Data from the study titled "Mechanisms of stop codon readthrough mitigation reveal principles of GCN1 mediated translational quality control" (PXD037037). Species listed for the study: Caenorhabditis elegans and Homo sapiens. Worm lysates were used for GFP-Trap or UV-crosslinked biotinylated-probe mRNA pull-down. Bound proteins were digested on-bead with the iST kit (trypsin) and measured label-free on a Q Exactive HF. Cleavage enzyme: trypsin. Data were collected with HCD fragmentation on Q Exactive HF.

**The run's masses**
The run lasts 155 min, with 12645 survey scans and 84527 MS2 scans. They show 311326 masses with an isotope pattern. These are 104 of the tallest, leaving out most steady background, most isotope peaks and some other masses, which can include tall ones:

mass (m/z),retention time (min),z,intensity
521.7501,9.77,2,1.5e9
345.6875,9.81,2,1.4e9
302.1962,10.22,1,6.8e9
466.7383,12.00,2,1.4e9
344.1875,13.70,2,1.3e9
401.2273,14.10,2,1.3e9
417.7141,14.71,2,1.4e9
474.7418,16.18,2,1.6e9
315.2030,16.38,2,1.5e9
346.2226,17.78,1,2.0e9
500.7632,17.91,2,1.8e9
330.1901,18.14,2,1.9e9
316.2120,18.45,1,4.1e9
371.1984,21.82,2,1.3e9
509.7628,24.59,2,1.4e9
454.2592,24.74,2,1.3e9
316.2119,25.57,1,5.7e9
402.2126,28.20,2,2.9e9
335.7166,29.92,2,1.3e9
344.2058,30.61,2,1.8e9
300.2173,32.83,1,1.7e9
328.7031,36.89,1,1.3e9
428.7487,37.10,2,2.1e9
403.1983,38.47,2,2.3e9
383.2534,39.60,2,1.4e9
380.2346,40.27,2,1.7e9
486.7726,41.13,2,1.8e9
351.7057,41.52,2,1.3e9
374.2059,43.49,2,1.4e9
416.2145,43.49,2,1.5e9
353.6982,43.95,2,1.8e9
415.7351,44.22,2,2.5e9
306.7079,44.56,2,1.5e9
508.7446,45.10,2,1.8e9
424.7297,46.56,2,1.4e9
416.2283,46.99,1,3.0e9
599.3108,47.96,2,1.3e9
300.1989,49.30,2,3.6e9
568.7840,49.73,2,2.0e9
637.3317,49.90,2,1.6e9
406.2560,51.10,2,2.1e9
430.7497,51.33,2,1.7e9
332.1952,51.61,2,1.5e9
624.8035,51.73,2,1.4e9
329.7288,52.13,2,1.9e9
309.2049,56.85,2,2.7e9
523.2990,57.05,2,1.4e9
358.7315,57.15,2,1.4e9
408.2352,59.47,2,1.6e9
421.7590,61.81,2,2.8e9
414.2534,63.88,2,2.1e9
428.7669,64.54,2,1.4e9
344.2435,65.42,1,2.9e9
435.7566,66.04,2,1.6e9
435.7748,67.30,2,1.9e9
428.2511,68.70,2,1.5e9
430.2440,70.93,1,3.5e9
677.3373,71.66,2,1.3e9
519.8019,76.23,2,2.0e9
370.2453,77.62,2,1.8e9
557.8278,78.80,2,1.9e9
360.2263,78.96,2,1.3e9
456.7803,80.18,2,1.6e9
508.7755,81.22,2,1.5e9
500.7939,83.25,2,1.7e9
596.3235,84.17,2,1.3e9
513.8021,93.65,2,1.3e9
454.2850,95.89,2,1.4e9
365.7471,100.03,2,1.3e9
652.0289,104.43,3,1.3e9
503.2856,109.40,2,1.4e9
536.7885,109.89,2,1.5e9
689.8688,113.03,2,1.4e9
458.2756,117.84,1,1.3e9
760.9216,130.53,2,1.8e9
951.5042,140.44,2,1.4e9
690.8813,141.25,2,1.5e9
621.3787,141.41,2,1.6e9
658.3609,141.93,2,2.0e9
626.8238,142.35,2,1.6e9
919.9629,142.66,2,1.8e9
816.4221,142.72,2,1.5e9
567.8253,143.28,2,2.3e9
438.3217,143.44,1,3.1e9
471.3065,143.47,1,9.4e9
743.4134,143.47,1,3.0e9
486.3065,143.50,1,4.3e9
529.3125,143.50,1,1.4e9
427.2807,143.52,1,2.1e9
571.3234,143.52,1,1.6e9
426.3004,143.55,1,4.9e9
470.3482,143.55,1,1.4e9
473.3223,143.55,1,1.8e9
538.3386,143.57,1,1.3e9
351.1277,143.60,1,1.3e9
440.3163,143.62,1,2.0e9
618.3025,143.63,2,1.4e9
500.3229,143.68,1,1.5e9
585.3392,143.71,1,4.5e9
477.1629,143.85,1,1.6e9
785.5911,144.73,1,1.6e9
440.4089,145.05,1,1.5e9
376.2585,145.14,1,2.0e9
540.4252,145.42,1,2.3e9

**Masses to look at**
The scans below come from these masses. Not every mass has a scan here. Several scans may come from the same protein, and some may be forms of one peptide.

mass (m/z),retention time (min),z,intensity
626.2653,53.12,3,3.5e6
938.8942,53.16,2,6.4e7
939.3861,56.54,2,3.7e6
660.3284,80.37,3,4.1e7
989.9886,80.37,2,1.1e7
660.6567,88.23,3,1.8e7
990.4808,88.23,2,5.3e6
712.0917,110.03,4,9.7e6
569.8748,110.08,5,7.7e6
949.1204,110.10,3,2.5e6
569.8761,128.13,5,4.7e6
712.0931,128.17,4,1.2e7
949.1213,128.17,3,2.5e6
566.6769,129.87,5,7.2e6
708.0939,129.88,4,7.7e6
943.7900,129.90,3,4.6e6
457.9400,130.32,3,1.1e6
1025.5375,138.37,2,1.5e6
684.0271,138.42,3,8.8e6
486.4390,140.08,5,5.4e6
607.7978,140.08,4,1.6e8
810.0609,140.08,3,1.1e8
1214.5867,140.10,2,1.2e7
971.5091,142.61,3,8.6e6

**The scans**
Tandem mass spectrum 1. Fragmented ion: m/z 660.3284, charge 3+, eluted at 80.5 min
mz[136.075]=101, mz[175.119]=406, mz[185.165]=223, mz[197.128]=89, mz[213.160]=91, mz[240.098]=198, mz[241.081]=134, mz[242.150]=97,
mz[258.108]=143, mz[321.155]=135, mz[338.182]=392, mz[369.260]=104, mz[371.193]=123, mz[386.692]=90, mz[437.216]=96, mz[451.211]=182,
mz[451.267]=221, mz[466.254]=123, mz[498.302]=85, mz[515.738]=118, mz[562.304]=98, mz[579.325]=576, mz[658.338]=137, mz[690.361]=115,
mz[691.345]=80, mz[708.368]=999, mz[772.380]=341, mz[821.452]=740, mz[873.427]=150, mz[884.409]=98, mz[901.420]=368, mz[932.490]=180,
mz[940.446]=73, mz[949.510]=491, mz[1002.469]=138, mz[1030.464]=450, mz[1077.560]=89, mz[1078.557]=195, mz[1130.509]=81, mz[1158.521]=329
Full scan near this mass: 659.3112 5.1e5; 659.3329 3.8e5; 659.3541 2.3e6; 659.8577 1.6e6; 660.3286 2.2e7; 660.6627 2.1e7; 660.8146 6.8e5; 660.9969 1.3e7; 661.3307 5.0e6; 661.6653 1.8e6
Marked peaks:
175.119,y1
338.182,y2
451.267,y3
579.325,y4
708.368,y5
821.452,y6
949.510,y7
1078.557,y8
940.446,y14^2+
213.160,b2
369.260,b3
498.302,b4
658.338,b5
772.380,b6
386.692,b6^2+
901.420,b7
451.211,b7^2+
1030.464,b8
515.738,b8^2+
1158.521,b9
321.155,y2-17
562.304,y4-17
690.361,y5-18
691.345,y5-17
932.490,y7-17
466.254,y7-18^2+
185.165,a2
873.427,a7
1002.469,a8
240.098,int. EQ-18
242.150,int. QL
258.108,int. EQ
371.193,int. EQL
136.075,Y immonium
Hits:
1. VLREC(+57.02)NEEQLEQIYR: high
From: Vitellogenin-6 (vit-6, P18948)

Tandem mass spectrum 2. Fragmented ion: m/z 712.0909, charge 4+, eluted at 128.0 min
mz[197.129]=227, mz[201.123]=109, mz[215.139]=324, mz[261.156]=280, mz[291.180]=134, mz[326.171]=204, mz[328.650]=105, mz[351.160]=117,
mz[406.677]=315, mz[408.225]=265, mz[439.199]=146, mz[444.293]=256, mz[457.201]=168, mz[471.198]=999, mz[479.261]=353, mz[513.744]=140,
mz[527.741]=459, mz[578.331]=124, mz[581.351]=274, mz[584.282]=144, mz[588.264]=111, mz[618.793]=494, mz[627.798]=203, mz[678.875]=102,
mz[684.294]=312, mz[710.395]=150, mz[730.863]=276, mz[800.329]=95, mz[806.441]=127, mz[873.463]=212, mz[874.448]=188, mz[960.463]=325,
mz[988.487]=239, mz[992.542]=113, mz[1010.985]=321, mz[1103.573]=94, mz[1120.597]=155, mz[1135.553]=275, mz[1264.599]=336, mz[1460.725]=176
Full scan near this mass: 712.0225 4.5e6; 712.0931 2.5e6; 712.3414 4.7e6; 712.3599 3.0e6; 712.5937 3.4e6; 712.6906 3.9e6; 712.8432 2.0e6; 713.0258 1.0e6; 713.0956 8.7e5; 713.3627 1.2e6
Marked peaks:
444.293,y4
581.351,y5
291.180,y5^2+
710.395,y6
873.463,y7
988.487,y8
1135.553,y9
1264.599,y10
1460.725,y12
730.863,y12^2+
684.294,b5
406.677,b6^2+
471.198,b7^2+
527.741,b8^2+
584.282,b9^2+
627.798,b10^2+
618.793,b10-18^2+
197.129,int. PV
201.123,int. LS
326.171,int. PVE
588.264,int. PVEFD
Hits:
1. M(+15.99)NREHQELLSMPVEFDYEHGLVR: high
From: Vitellogenin-6 (vit-6, P18948)
Likely co-fragmented peptide: ITGDFEDHVQSVDIVAFNK (3+), giving b2 215.139, y2 261.156, y3 408.225, y4 479.261, y5 578.331, y7 806.441, y9 992.542, y10 1120.597

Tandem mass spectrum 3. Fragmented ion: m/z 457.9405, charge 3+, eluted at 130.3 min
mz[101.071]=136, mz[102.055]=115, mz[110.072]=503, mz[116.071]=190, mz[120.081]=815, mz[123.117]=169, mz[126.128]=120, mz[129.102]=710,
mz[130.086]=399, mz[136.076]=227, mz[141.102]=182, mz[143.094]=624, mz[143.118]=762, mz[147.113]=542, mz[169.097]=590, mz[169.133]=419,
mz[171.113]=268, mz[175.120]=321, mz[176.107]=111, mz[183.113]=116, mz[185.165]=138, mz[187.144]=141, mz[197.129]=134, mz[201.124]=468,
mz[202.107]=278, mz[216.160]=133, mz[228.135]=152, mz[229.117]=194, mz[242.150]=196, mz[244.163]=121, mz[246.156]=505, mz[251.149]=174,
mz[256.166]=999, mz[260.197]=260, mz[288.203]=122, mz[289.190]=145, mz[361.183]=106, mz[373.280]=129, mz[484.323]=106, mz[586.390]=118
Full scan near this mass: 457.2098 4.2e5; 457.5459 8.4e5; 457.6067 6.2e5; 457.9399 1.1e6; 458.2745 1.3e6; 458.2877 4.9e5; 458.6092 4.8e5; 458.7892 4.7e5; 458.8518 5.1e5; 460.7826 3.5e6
Marked peaks:
147.113,y1
260.197,y2
373.280,y3
187.144,y3^2+
244.163,y4^2+
586.390,y5
171.113,b2
129.102,y1-18
130.086,y1-17
143.118,a2
101.071,Q immonium
Hits:
1. AVINM(+15.99)LQVNILK: high
From: Vitellogenin-6 (vit-6, P18948)

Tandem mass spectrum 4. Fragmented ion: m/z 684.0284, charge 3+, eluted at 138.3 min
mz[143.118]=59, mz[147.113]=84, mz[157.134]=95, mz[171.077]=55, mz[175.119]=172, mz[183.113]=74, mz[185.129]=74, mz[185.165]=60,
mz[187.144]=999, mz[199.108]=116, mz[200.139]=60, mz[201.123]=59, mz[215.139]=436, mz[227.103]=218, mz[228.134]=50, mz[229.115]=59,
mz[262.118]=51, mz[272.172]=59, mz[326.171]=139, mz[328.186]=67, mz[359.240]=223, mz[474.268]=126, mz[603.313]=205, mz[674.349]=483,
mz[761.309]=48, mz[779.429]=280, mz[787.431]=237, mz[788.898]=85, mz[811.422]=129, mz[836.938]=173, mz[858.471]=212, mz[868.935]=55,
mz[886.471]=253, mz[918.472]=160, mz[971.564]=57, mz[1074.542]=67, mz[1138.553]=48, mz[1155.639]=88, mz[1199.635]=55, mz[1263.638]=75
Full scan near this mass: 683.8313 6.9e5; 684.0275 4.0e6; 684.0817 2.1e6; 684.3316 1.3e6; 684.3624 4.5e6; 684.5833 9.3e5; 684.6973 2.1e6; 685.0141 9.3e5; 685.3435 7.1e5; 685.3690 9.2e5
Marked peaks:
175.119,y1
359.240,y3
474.268,y4
603.313,y5
674.349,y6
787.431,y7
858.471,y8
1155.639,y11
811.422,y14^2+
868.935,y15^2+
918.472,y16^2+
215.139,b2
1263.638,b11
779.429,y14-64^2+
836.938,y15-64^2+
886.471,y16-64^2+
187.144,a2
157.134,int. LA-28
183.113,int. SL-18
185.129,int. LA
201.123,int. SL
328.186,int. LVD
Hits:
1. TLVDM(+15.99)RYPSLAIAEDIAR: high
From: Vitellogenin-6 (vit-6, P18948)

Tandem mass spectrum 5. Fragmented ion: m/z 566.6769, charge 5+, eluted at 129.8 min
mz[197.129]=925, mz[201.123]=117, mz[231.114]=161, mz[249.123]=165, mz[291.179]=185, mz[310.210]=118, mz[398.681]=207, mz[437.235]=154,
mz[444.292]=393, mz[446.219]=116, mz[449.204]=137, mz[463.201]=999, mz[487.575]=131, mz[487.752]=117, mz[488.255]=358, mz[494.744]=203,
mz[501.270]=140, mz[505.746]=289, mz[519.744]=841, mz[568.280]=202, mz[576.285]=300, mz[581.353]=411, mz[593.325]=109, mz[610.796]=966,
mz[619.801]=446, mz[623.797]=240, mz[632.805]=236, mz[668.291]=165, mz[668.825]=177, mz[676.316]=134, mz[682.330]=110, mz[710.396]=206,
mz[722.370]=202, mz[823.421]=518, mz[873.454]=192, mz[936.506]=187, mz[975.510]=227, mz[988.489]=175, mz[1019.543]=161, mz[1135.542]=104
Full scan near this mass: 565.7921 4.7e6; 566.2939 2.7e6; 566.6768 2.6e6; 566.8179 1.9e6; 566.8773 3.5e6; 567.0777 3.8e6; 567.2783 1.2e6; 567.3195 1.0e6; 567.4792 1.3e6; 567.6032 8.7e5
Against scan 2, the neutral mass is about 15.99 Da lighter. The peaks in common include scan 2's y4, y5, y5^2+, y6, y7, y8 and y9. Moved by the same mass, divided by the ion's charge: that scan's b6^2+ to 398.681, b7^2+ to 463.201, b8^2+ to 519.744, b9^2+ to 576.285, b10^2+ to 619.801.
Marked peaks:
444.292,y4
581.353,y5
291.179,y5^2+
710.396,y6
873.454,y7
437.235,y7^2+
988.489,y8
494.744,y8^2+
1135.542,y9
568.280,y9^2+
632.805,y10^2+
682.330,y11^2+
487.575,y12^3+
668.291,b5
398.681,b6^2+
463.201,b7^2+
519.744,b8^2+
576.285,b9^2+
619.801,b10^2+
623.797,y10-18^2+
610.796,b10-18^2+
676.316,b11-18^2+
197.129,int. PV
201.123,int. LS
Hits:
1. MNREHQELLSMPVEFDYEHGLVR: high
From: Vitellogenin-6 (vit-6, P18948)

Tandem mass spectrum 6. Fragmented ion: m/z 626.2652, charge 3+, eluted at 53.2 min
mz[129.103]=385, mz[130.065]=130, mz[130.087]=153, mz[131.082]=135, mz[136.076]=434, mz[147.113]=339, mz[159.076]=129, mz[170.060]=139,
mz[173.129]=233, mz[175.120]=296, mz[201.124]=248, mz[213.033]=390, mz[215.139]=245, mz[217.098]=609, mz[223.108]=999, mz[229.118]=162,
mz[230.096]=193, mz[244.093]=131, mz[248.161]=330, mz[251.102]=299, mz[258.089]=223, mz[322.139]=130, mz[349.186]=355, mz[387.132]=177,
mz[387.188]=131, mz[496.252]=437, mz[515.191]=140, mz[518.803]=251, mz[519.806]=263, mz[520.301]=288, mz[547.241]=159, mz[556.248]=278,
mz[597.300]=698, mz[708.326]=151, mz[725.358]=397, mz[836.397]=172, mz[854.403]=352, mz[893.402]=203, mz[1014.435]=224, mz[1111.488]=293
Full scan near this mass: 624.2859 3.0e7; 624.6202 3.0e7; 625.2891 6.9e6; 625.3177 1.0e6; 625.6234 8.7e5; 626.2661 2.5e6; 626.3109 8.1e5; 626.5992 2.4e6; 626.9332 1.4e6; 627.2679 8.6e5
Marked peaks:
175.120,y1
349.186,y3
496.252,y4
597.300,y5
725.358,y6
854.403,y7
1014.435,y8
1111.488,y9
556.248,y9^2+
251.102,b2
322.139,b3
708.326,y6-17
836.397,y7-18
547.241,y9-18^2+
223.108,a2
230.096,int. PC(+57.02)-28
244.093,int. NE
258.089,int. PC(+57.02)
387.132,int. PC(+57.02)E
515.191,int. PC(+57.02)EQ
136.076,Y immonium
Hits:
1. SYANNESPC(+57.02)EQTFSSR: high
From: Vitellogenin-6 (vit-6, P18948)

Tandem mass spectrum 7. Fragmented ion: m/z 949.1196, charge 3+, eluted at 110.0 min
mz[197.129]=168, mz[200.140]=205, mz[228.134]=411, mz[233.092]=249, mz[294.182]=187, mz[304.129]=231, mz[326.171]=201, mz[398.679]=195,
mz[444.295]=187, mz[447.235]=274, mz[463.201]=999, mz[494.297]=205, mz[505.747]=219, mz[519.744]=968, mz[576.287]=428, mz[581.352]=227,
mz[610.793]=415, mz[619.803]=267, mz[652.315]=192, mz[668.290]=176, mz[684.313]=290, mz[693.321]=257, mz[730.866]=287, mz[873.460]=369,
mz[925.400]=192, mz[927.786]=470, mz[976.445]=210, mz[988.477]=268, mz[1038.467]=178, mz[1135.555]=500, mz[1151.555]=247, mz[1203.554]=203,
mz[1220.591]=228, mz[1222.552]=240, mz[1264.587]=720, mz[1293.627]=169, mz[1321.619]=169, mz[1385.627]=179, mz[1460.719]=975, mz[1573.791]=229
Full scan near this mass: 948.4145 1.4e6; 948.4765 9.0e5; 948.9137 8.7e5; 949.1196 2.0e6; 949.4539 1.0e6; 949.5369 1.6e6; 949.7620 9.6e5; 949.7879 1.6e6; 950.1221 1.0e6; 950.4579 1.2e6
Same neutral mass as scan 2, in a different charge state, but 18 min earlier. A modification may sit on another residue here, which would move the fragments between the two sites. The peaks in common include that scan's y4, y5, y7, y8, y9, y10, y12 and y12^2+.
Marked peaks:
444.295,y4
581.352,y5
873.460,y7
988.477,y8
1135.555,y9
1264.587,y10
1460.719,y12
730.866,y12^2+
668.290,b5
398.679,b6^2+
925.400,b7
463.201,b7^2+
1038.467,b8
519.744,b8^2+
1151.555,b9
576.287,b9^2+
619.803,b10^2+
1385.627,b11
693.321,b11^2+
1220.591,b10-18
610.793,b10-18^2+
684.313,b11-18^2+
927.786,precursor-64^3+
197.129,int. PV
326.171,int. PVE
Hits:
1. MNREHQELLSM(+15.99)PVEFDYEHGLVR: high
From: Vitellogenin-6 (vit-6, P18948)

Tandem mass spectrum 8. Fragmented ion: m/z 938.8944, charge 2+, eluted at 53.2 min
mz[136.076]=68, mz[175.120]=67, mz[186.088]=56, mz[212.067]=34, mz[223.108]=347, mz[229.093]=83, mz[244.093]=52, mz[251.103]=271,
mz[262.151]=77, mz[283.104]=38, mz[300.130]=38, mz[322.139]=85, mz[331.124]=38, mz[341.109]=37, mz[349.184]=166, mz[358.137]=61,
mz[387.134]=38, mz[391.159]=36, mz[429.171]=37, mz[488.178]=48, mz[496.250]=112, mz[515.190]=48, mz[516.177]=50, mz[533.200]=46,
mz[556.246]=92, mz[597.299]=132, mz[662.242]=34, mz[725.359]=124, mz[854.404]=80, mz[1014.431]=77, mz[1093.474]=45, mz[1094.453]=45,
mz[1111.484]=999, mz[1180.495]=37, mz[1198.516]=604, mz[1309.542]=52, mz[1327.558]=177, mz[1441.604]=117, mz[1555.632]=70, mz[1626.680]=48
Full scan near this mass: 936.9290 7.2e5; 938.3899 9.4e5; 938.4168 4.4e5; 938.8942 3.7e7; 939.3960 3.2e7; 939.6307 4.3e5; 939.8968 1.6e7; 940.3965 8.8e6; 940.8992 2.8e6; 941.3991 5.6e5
Same neutral mass as scan 6, at another charge and at about the same time. The peaks in common include that scan's y3, y4, y5, y6, y7, y8, y9 and y9^2+.
Marked peaks:
175.120,y1
262.151,y2
349.184,y3
496.250,y4
597.299,y5
725.359,y6
854.404,y7
1014.431,y8
1111.484,y9
556.246,y9^2+
1198.516,y10
1327.558,y11
1441.604,y12
1555.632,y13
1626.680,y14
251.103,b2
322.139,b3
1093.474,y9-18
1094.453,y9-17
1180.495,y10-18
1309.542,y11-18
533.200,b5-17
662.242,b6-17
223.108,a2
186.088,int. AN
229.093,int. NN
244.093,int. NE
300.130,int. ANN
331.124,int. NES
358.137,int. NNE
387.134,int. PC(+57.02)E
429.171,int. ANNE
515.190,int. PC(+57.02)EQ
136.076,Y immonium
Hits:
1. SYANNESPC(+57.02)EQTFSSR: high
From: Vitellogenin-6 (vit-6, P18948)

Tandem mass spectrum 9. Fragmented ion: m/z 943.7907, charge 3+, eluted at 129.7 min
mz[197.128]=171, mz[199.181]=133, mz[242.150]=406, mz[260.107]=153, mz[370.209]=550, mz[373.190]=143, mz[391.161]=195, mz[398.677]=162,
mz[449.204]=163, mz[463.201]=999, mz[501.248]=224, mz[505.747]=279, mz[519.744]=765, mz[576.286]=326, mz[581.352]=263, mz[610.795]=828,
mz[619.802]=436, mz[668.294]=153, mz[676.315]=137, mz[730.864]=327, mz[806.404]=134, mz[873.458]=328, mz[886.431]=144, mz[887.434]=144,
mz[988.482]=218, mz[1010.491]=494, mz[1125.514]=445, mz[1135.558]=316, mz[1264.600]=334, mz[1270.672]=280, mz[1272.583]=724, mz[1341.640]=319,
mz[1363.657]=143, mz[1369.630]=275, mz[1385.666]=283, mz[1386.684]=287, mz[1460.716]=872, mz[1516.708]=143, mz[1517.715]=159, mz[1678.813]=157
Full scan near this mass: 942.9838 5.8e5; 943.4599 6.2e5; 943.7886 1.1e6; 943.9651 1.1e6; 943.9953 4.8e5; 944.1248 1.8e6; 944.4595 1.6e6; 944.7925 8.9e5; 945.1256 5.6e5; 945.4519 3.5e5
The same neutral mass as scan 5, at another charge and at about the same time. The peaks in common include scan 5's b7^2+, b8^2+, b9^2+, b10^2+, y5, y7, y8 and y9.
Marked peaks:
581.352,y5
873.458,y7
988.482,y8
1135.558,y9
1264.600,y10
1363.657,y11
1460.716,y12
730.864,y12^2+
668.294,b5
398.677,b6^2+
463.201,b7^2+
519.744,b8^2+
576.286,b9^2+
619.802,b10^2+
1369.630,b11
887.434,y15-18^2+
610.795,b10-18^2+
676.315,b11-18^2+
1341.640,a11
197.128,int. PV
Hits:
1. MNREHQELLSMPVEFDYEHGLVR: high
From: Vitellogenin-6 (vit-6, P18948)

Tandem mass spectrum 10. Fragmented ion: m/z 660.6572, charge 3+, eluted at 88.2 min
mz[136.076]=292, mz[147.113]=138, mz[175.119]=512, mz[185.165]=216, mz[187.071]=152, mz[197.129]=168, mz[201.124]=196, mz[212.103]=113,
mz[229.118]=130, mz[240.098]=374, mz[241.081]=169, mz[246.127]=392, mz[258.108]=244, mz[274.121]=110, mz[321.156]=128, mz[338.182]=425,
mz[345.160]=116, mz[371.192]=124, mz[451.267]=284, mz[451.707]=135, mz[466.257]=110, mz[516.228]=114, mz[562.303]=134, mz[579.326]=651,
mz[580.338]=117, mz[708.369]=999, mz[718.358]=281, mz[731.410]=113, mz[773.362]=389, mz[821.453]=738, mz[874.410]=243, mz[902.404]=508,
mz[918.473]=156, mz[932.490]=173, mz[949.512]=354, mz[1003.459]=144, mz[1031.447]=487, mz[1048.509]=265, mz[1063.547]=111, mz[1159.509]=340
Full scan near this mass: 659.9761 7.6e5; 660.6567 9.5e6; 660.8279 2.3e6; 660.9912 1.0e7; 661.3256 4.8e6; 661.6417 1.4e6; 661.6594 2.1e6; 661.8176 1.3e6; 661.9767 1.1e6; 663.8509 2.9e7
Relative to scan 1, the neutral mass is about 0.99 Da heavier. The peaks in common include that scan's y1, y2, y3, y4, y5, y6 and y7. Shifted by that mass, divided by the ion's charge: scan 1's b6 to 773.362, b7 to 902.404, b7^2+ to 451.707, b8 to 1031.447, b8^2+ to 516.228.
Marked peaks:
175.119,y1
338.182,y2
451.267,y3
579.326,y4
708.369,y5
821.453,y6
949.512,y7
773.362,b6
902.404,b7
451.707,b7^2+
1031.447,b8
516.228,b8^2+
1159.509,b9
321.156,y2-17
562.303,y4-17
932.490,y7-17
466.257,y7-18^2+
185.165,a2
874.410,a7
1003.459,a8
240.098,int. EQ-18
258.108,int. EQ
371.192,int. EQL
136.076,Y immonium
Hits:
1. VLREC(+57.02)N(+0.98)EEQLEQIYR: fairly high
From: Vitellogenin-6 (vit-6, P18948)

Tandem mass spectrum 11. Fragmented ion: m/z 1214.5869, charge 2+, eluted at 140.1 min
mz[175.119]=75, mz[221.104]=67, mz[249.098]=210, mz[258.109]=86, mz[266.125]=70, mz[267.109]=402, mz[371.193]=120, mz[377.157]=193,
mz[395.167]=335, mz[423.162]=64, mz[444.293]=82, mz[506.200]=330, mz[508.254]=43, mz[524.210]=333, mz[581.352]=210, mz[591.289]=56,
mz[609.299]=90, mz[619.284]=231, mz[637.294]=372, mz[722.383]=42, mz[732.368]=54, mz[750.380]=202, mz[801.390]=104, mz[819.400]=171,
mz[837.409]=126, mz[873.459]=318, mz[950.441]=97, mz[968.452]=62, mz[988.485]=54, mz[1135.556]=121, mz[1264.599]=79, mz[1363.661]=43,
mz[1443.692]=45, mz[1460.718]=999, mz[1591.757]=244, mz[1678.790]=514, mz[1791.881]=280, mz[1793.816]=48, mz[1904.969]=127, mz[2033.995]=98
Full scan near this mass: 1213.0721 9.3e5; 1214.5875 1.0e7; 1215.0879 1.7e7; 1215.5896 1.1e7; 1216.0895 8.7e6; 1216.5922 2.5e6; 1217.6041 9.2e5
Against scan 5, this peptide measures about 401.19 Da lighter. Shared peaks include scan 5's y4, y5, y7, y8 and y9. Moved by the same mass: scan 5's b5 to 267.109 (b2 here).
Marked peaks:
175.119,y1
444.293,y4
581.352,y5
873.459,y7
988.485,y8
1135.556,y9
1264.599,y10
1363.661,y11
1460.718,y12
1591.757,y13
1678.790,y14
1791.881,y15
1904.969,y16
2033.995,y17
267.109,b2
395.167,b3
524.210,b4
637.294,b5
750.380,b6
837.409,b7
968.452,b8
1443.692,y12-17
249.098,b2-18
377.157,b3-18
506.200,b4-18
619.284,b5-18
732.368,b6-18
819.400,b7-18
950.441,b8-18
609.299,a5
722.383,a6
258.109,int. QE
266.125,int. HQ
371.193,int. QEL
508.254,int. HQEL
Hits:
1. EHQELLSMPVEFDYEHGLVR: high
From: Vitellogenin-6 (vit-6, P18948)

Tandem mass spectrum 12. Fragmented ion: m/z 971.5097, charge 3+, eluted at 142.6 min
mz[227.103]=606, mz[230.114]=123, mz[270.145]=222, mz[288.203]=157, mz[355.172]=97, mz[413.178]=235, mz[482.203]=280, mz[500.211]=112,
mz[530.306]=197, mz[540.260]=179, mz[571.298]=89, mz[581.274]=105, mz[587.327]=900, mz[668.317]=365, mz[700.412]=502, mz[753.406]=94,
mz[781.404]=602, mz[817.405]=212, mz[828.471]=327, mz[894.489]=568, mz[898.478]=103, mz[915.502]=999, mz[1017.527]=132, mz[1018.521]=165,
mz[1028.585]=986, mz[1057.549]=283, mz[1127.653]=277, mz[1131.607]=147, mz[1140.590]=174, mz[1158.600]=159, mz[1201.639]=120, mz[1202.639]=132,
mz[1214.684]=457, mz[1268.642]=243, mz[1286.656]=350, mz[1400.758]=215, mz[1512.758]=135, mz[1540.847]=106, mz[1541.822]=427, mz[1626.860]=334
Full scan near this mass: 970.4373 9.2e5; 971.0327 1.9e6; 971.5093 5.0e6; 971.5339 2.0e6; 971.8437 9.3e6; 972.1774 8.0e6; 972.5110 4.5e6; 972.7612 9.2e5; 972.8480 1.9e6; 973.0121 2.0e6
Marked peaks:
288.203,y2
530.306,y4
587.327,y5
700.412,y6
828.471,y7
915.502,y8
1028.585,y9
1127.653,y10
1214.684,y11
1400.758,y12
1626.860,y14
540.260,b5
668.317,b6
781.404,b7
894.489,b8
1057.549,b9
1158.600,b10
1286.656,b11
1512.758,b13
898.478,y8-17
1140.590,b10-18
1268.642,b11-18
753.406,a7
227.103,int. PE
230.114,int. TQ
500.211,int. PEWS
Hits:
1. MSALHQIIYTQPEWSVLSQIGNQLR: high
From: Vitellogenin-6 (vit-6, P18948)

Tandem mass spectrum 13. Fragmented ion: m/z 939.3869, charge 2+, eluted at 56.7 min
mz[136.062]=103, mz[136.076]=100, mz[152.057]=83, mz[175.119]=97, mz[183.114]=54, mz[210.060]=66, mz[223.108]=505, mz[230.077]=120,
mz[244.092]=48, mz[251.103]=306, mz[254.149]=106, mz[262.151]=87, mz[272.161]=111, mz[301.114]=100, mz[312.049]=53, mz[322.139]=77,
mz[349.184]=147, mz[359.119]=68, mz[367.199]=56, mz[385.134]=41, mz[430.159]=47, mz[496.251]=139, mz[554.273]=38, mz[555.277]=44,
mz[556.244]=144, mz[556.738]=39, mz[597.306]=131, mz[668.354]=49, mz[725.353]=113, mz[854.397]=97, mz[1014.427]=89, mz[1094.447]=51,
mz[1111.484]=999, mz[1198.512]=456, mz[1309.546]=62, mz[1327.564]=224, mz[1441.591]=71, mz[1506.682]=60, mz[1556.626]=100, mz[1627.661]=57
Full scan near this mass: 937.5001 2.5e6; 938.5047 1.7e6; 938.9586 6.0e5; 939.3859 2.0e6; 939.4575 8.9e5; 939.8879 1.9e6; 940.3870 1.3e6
Against scan 8, the neutral mass is about 0.98 Da heavier. Recurring here: scan 8's y6, y7, y8, y9, y9^2+, y10, y11 and y12. Moved by the same mass: scan 8's y13 to 1556.626, y14 to 1627.661.
Marked peaks:
175.119,y1
262.151,y2
349.184,y3
496.251,y4
597.306,y5
725.353,y6
854.397,y7
1014.427,y8
1111.484,y9
556.244,y9^2+
1198.512,y10
1327.564,y11
1441.591,y12
1556.626,y13
1627.661,y14
251.103,b2
322.139,b3
1094.447,y9-17
1309.546,y11-18
223.108,a2
230.077,int. N(+0.98)N
244.092,int. NE
301.114,int. AN(+0.98)N
359.119,int. N(+0.98)NE
430.159,int. AN(+0.98)NE
136.076,Y immonium
Hits:
1. SYAN(+0.98)NESPC(+57.02)EQTFSSR: fairly high
2. SYANN(+0.98)ESPC(+57.02)EQTFSSR: very low
The doubt is over which residue is modified.
From: Vitellogenin-6 (vit-6, P18948)

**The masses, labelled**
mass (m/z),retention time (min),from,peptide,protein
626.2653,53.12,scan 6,SYANNESPC(+57.02)EQTFSSR,vit-6
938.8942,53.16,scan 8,SYANNESPC(+57.02)EQTFSSR,vit-6
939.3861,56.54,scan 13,SYAN(+0.98)NESPC(+57.02)EQTFSSR (site uncertain),vit-6
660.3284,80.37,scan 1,VLREC(+57.02)NEEQLEQIYR,vit-6
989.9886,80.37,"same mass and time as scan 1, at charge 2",VLREC(+57.02)NEEQLEQIYR,vit-6
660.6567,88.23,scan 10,VLREC(+57.02)N(+0.98)EEQLEQIYR,vit-6
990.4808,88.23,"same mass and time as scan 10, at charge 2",VLREC(+57.02)N(+0.98)EEQLEQIYR,vit-6
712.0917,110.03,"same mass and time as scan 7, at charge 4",MNREHQELLSM(+15.99)PVEFDYEHGLVR,vit-6
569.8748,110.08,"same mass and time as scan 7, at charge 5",MNREHQELLSM(+15.99)PVEFDYEHGLVR,vit-6
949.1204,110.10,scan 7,MNREHQELLSM(+15.99)PVEFDYEHGLVR,vit-6
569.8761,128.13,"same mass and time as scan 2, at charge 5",M(+15.99)NREHQELLSMPVEFDYEHGLVR,vit-6
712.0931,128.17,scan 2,M(+15.99)NREHQELLSMPVEFDYEHGLVR,vit-6
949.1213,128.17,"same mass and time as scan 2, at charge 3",M(+15.99)NREHQELLSMPVEFDYEHGLVR,vit-6
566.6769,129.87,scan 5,MNREHQELLSMPVEFDYEHGLVR,vit-6
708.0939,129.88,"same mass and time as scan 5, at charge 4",MNREHQELLSMPVEFDYEHGLVR,vit-6
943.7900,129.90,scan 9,MNREHQELLSMPVEFDYEHGLVR,vit-6
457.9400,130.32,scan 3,AVINM(+15.99)LQVNILK,vit-6
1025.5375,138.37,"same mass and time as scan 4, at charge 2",TLVDM(+15.99)RYPSLAIAEDIAR,vit-6
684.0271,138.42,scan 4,TLVDM(+15.99)RYPSLAIAEDIAR,vit-6
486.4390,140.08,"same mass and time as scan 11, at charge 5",EHQELLSMPVEFDYEHGLVR,vit-6
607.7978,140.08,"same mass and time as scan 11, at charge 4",EHQELLSMPVEFDYEHGLVR,vit-6
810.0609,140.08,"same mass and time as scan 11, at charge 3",EHQELLSMPVEFDYEHGLVR,vit-6
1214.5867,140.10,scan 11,EHQELLSMPVEFDYEHGLVR,vit-6
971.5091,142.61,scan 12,MSALHQIIYTQPEWSVLSQIGNQLR,vit-6

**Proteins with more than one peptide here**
- Scans 1, 2, 3, 4, 5, 6, 7, 8, 9, 10, 11, 12 and 13: 7 peptides of Vitellogenin-6 (vit-6, P18948). These scans cover residues 111-133, 151-162, 380-394, 449-466, 606-630 and 647-662 of its 1651 residues.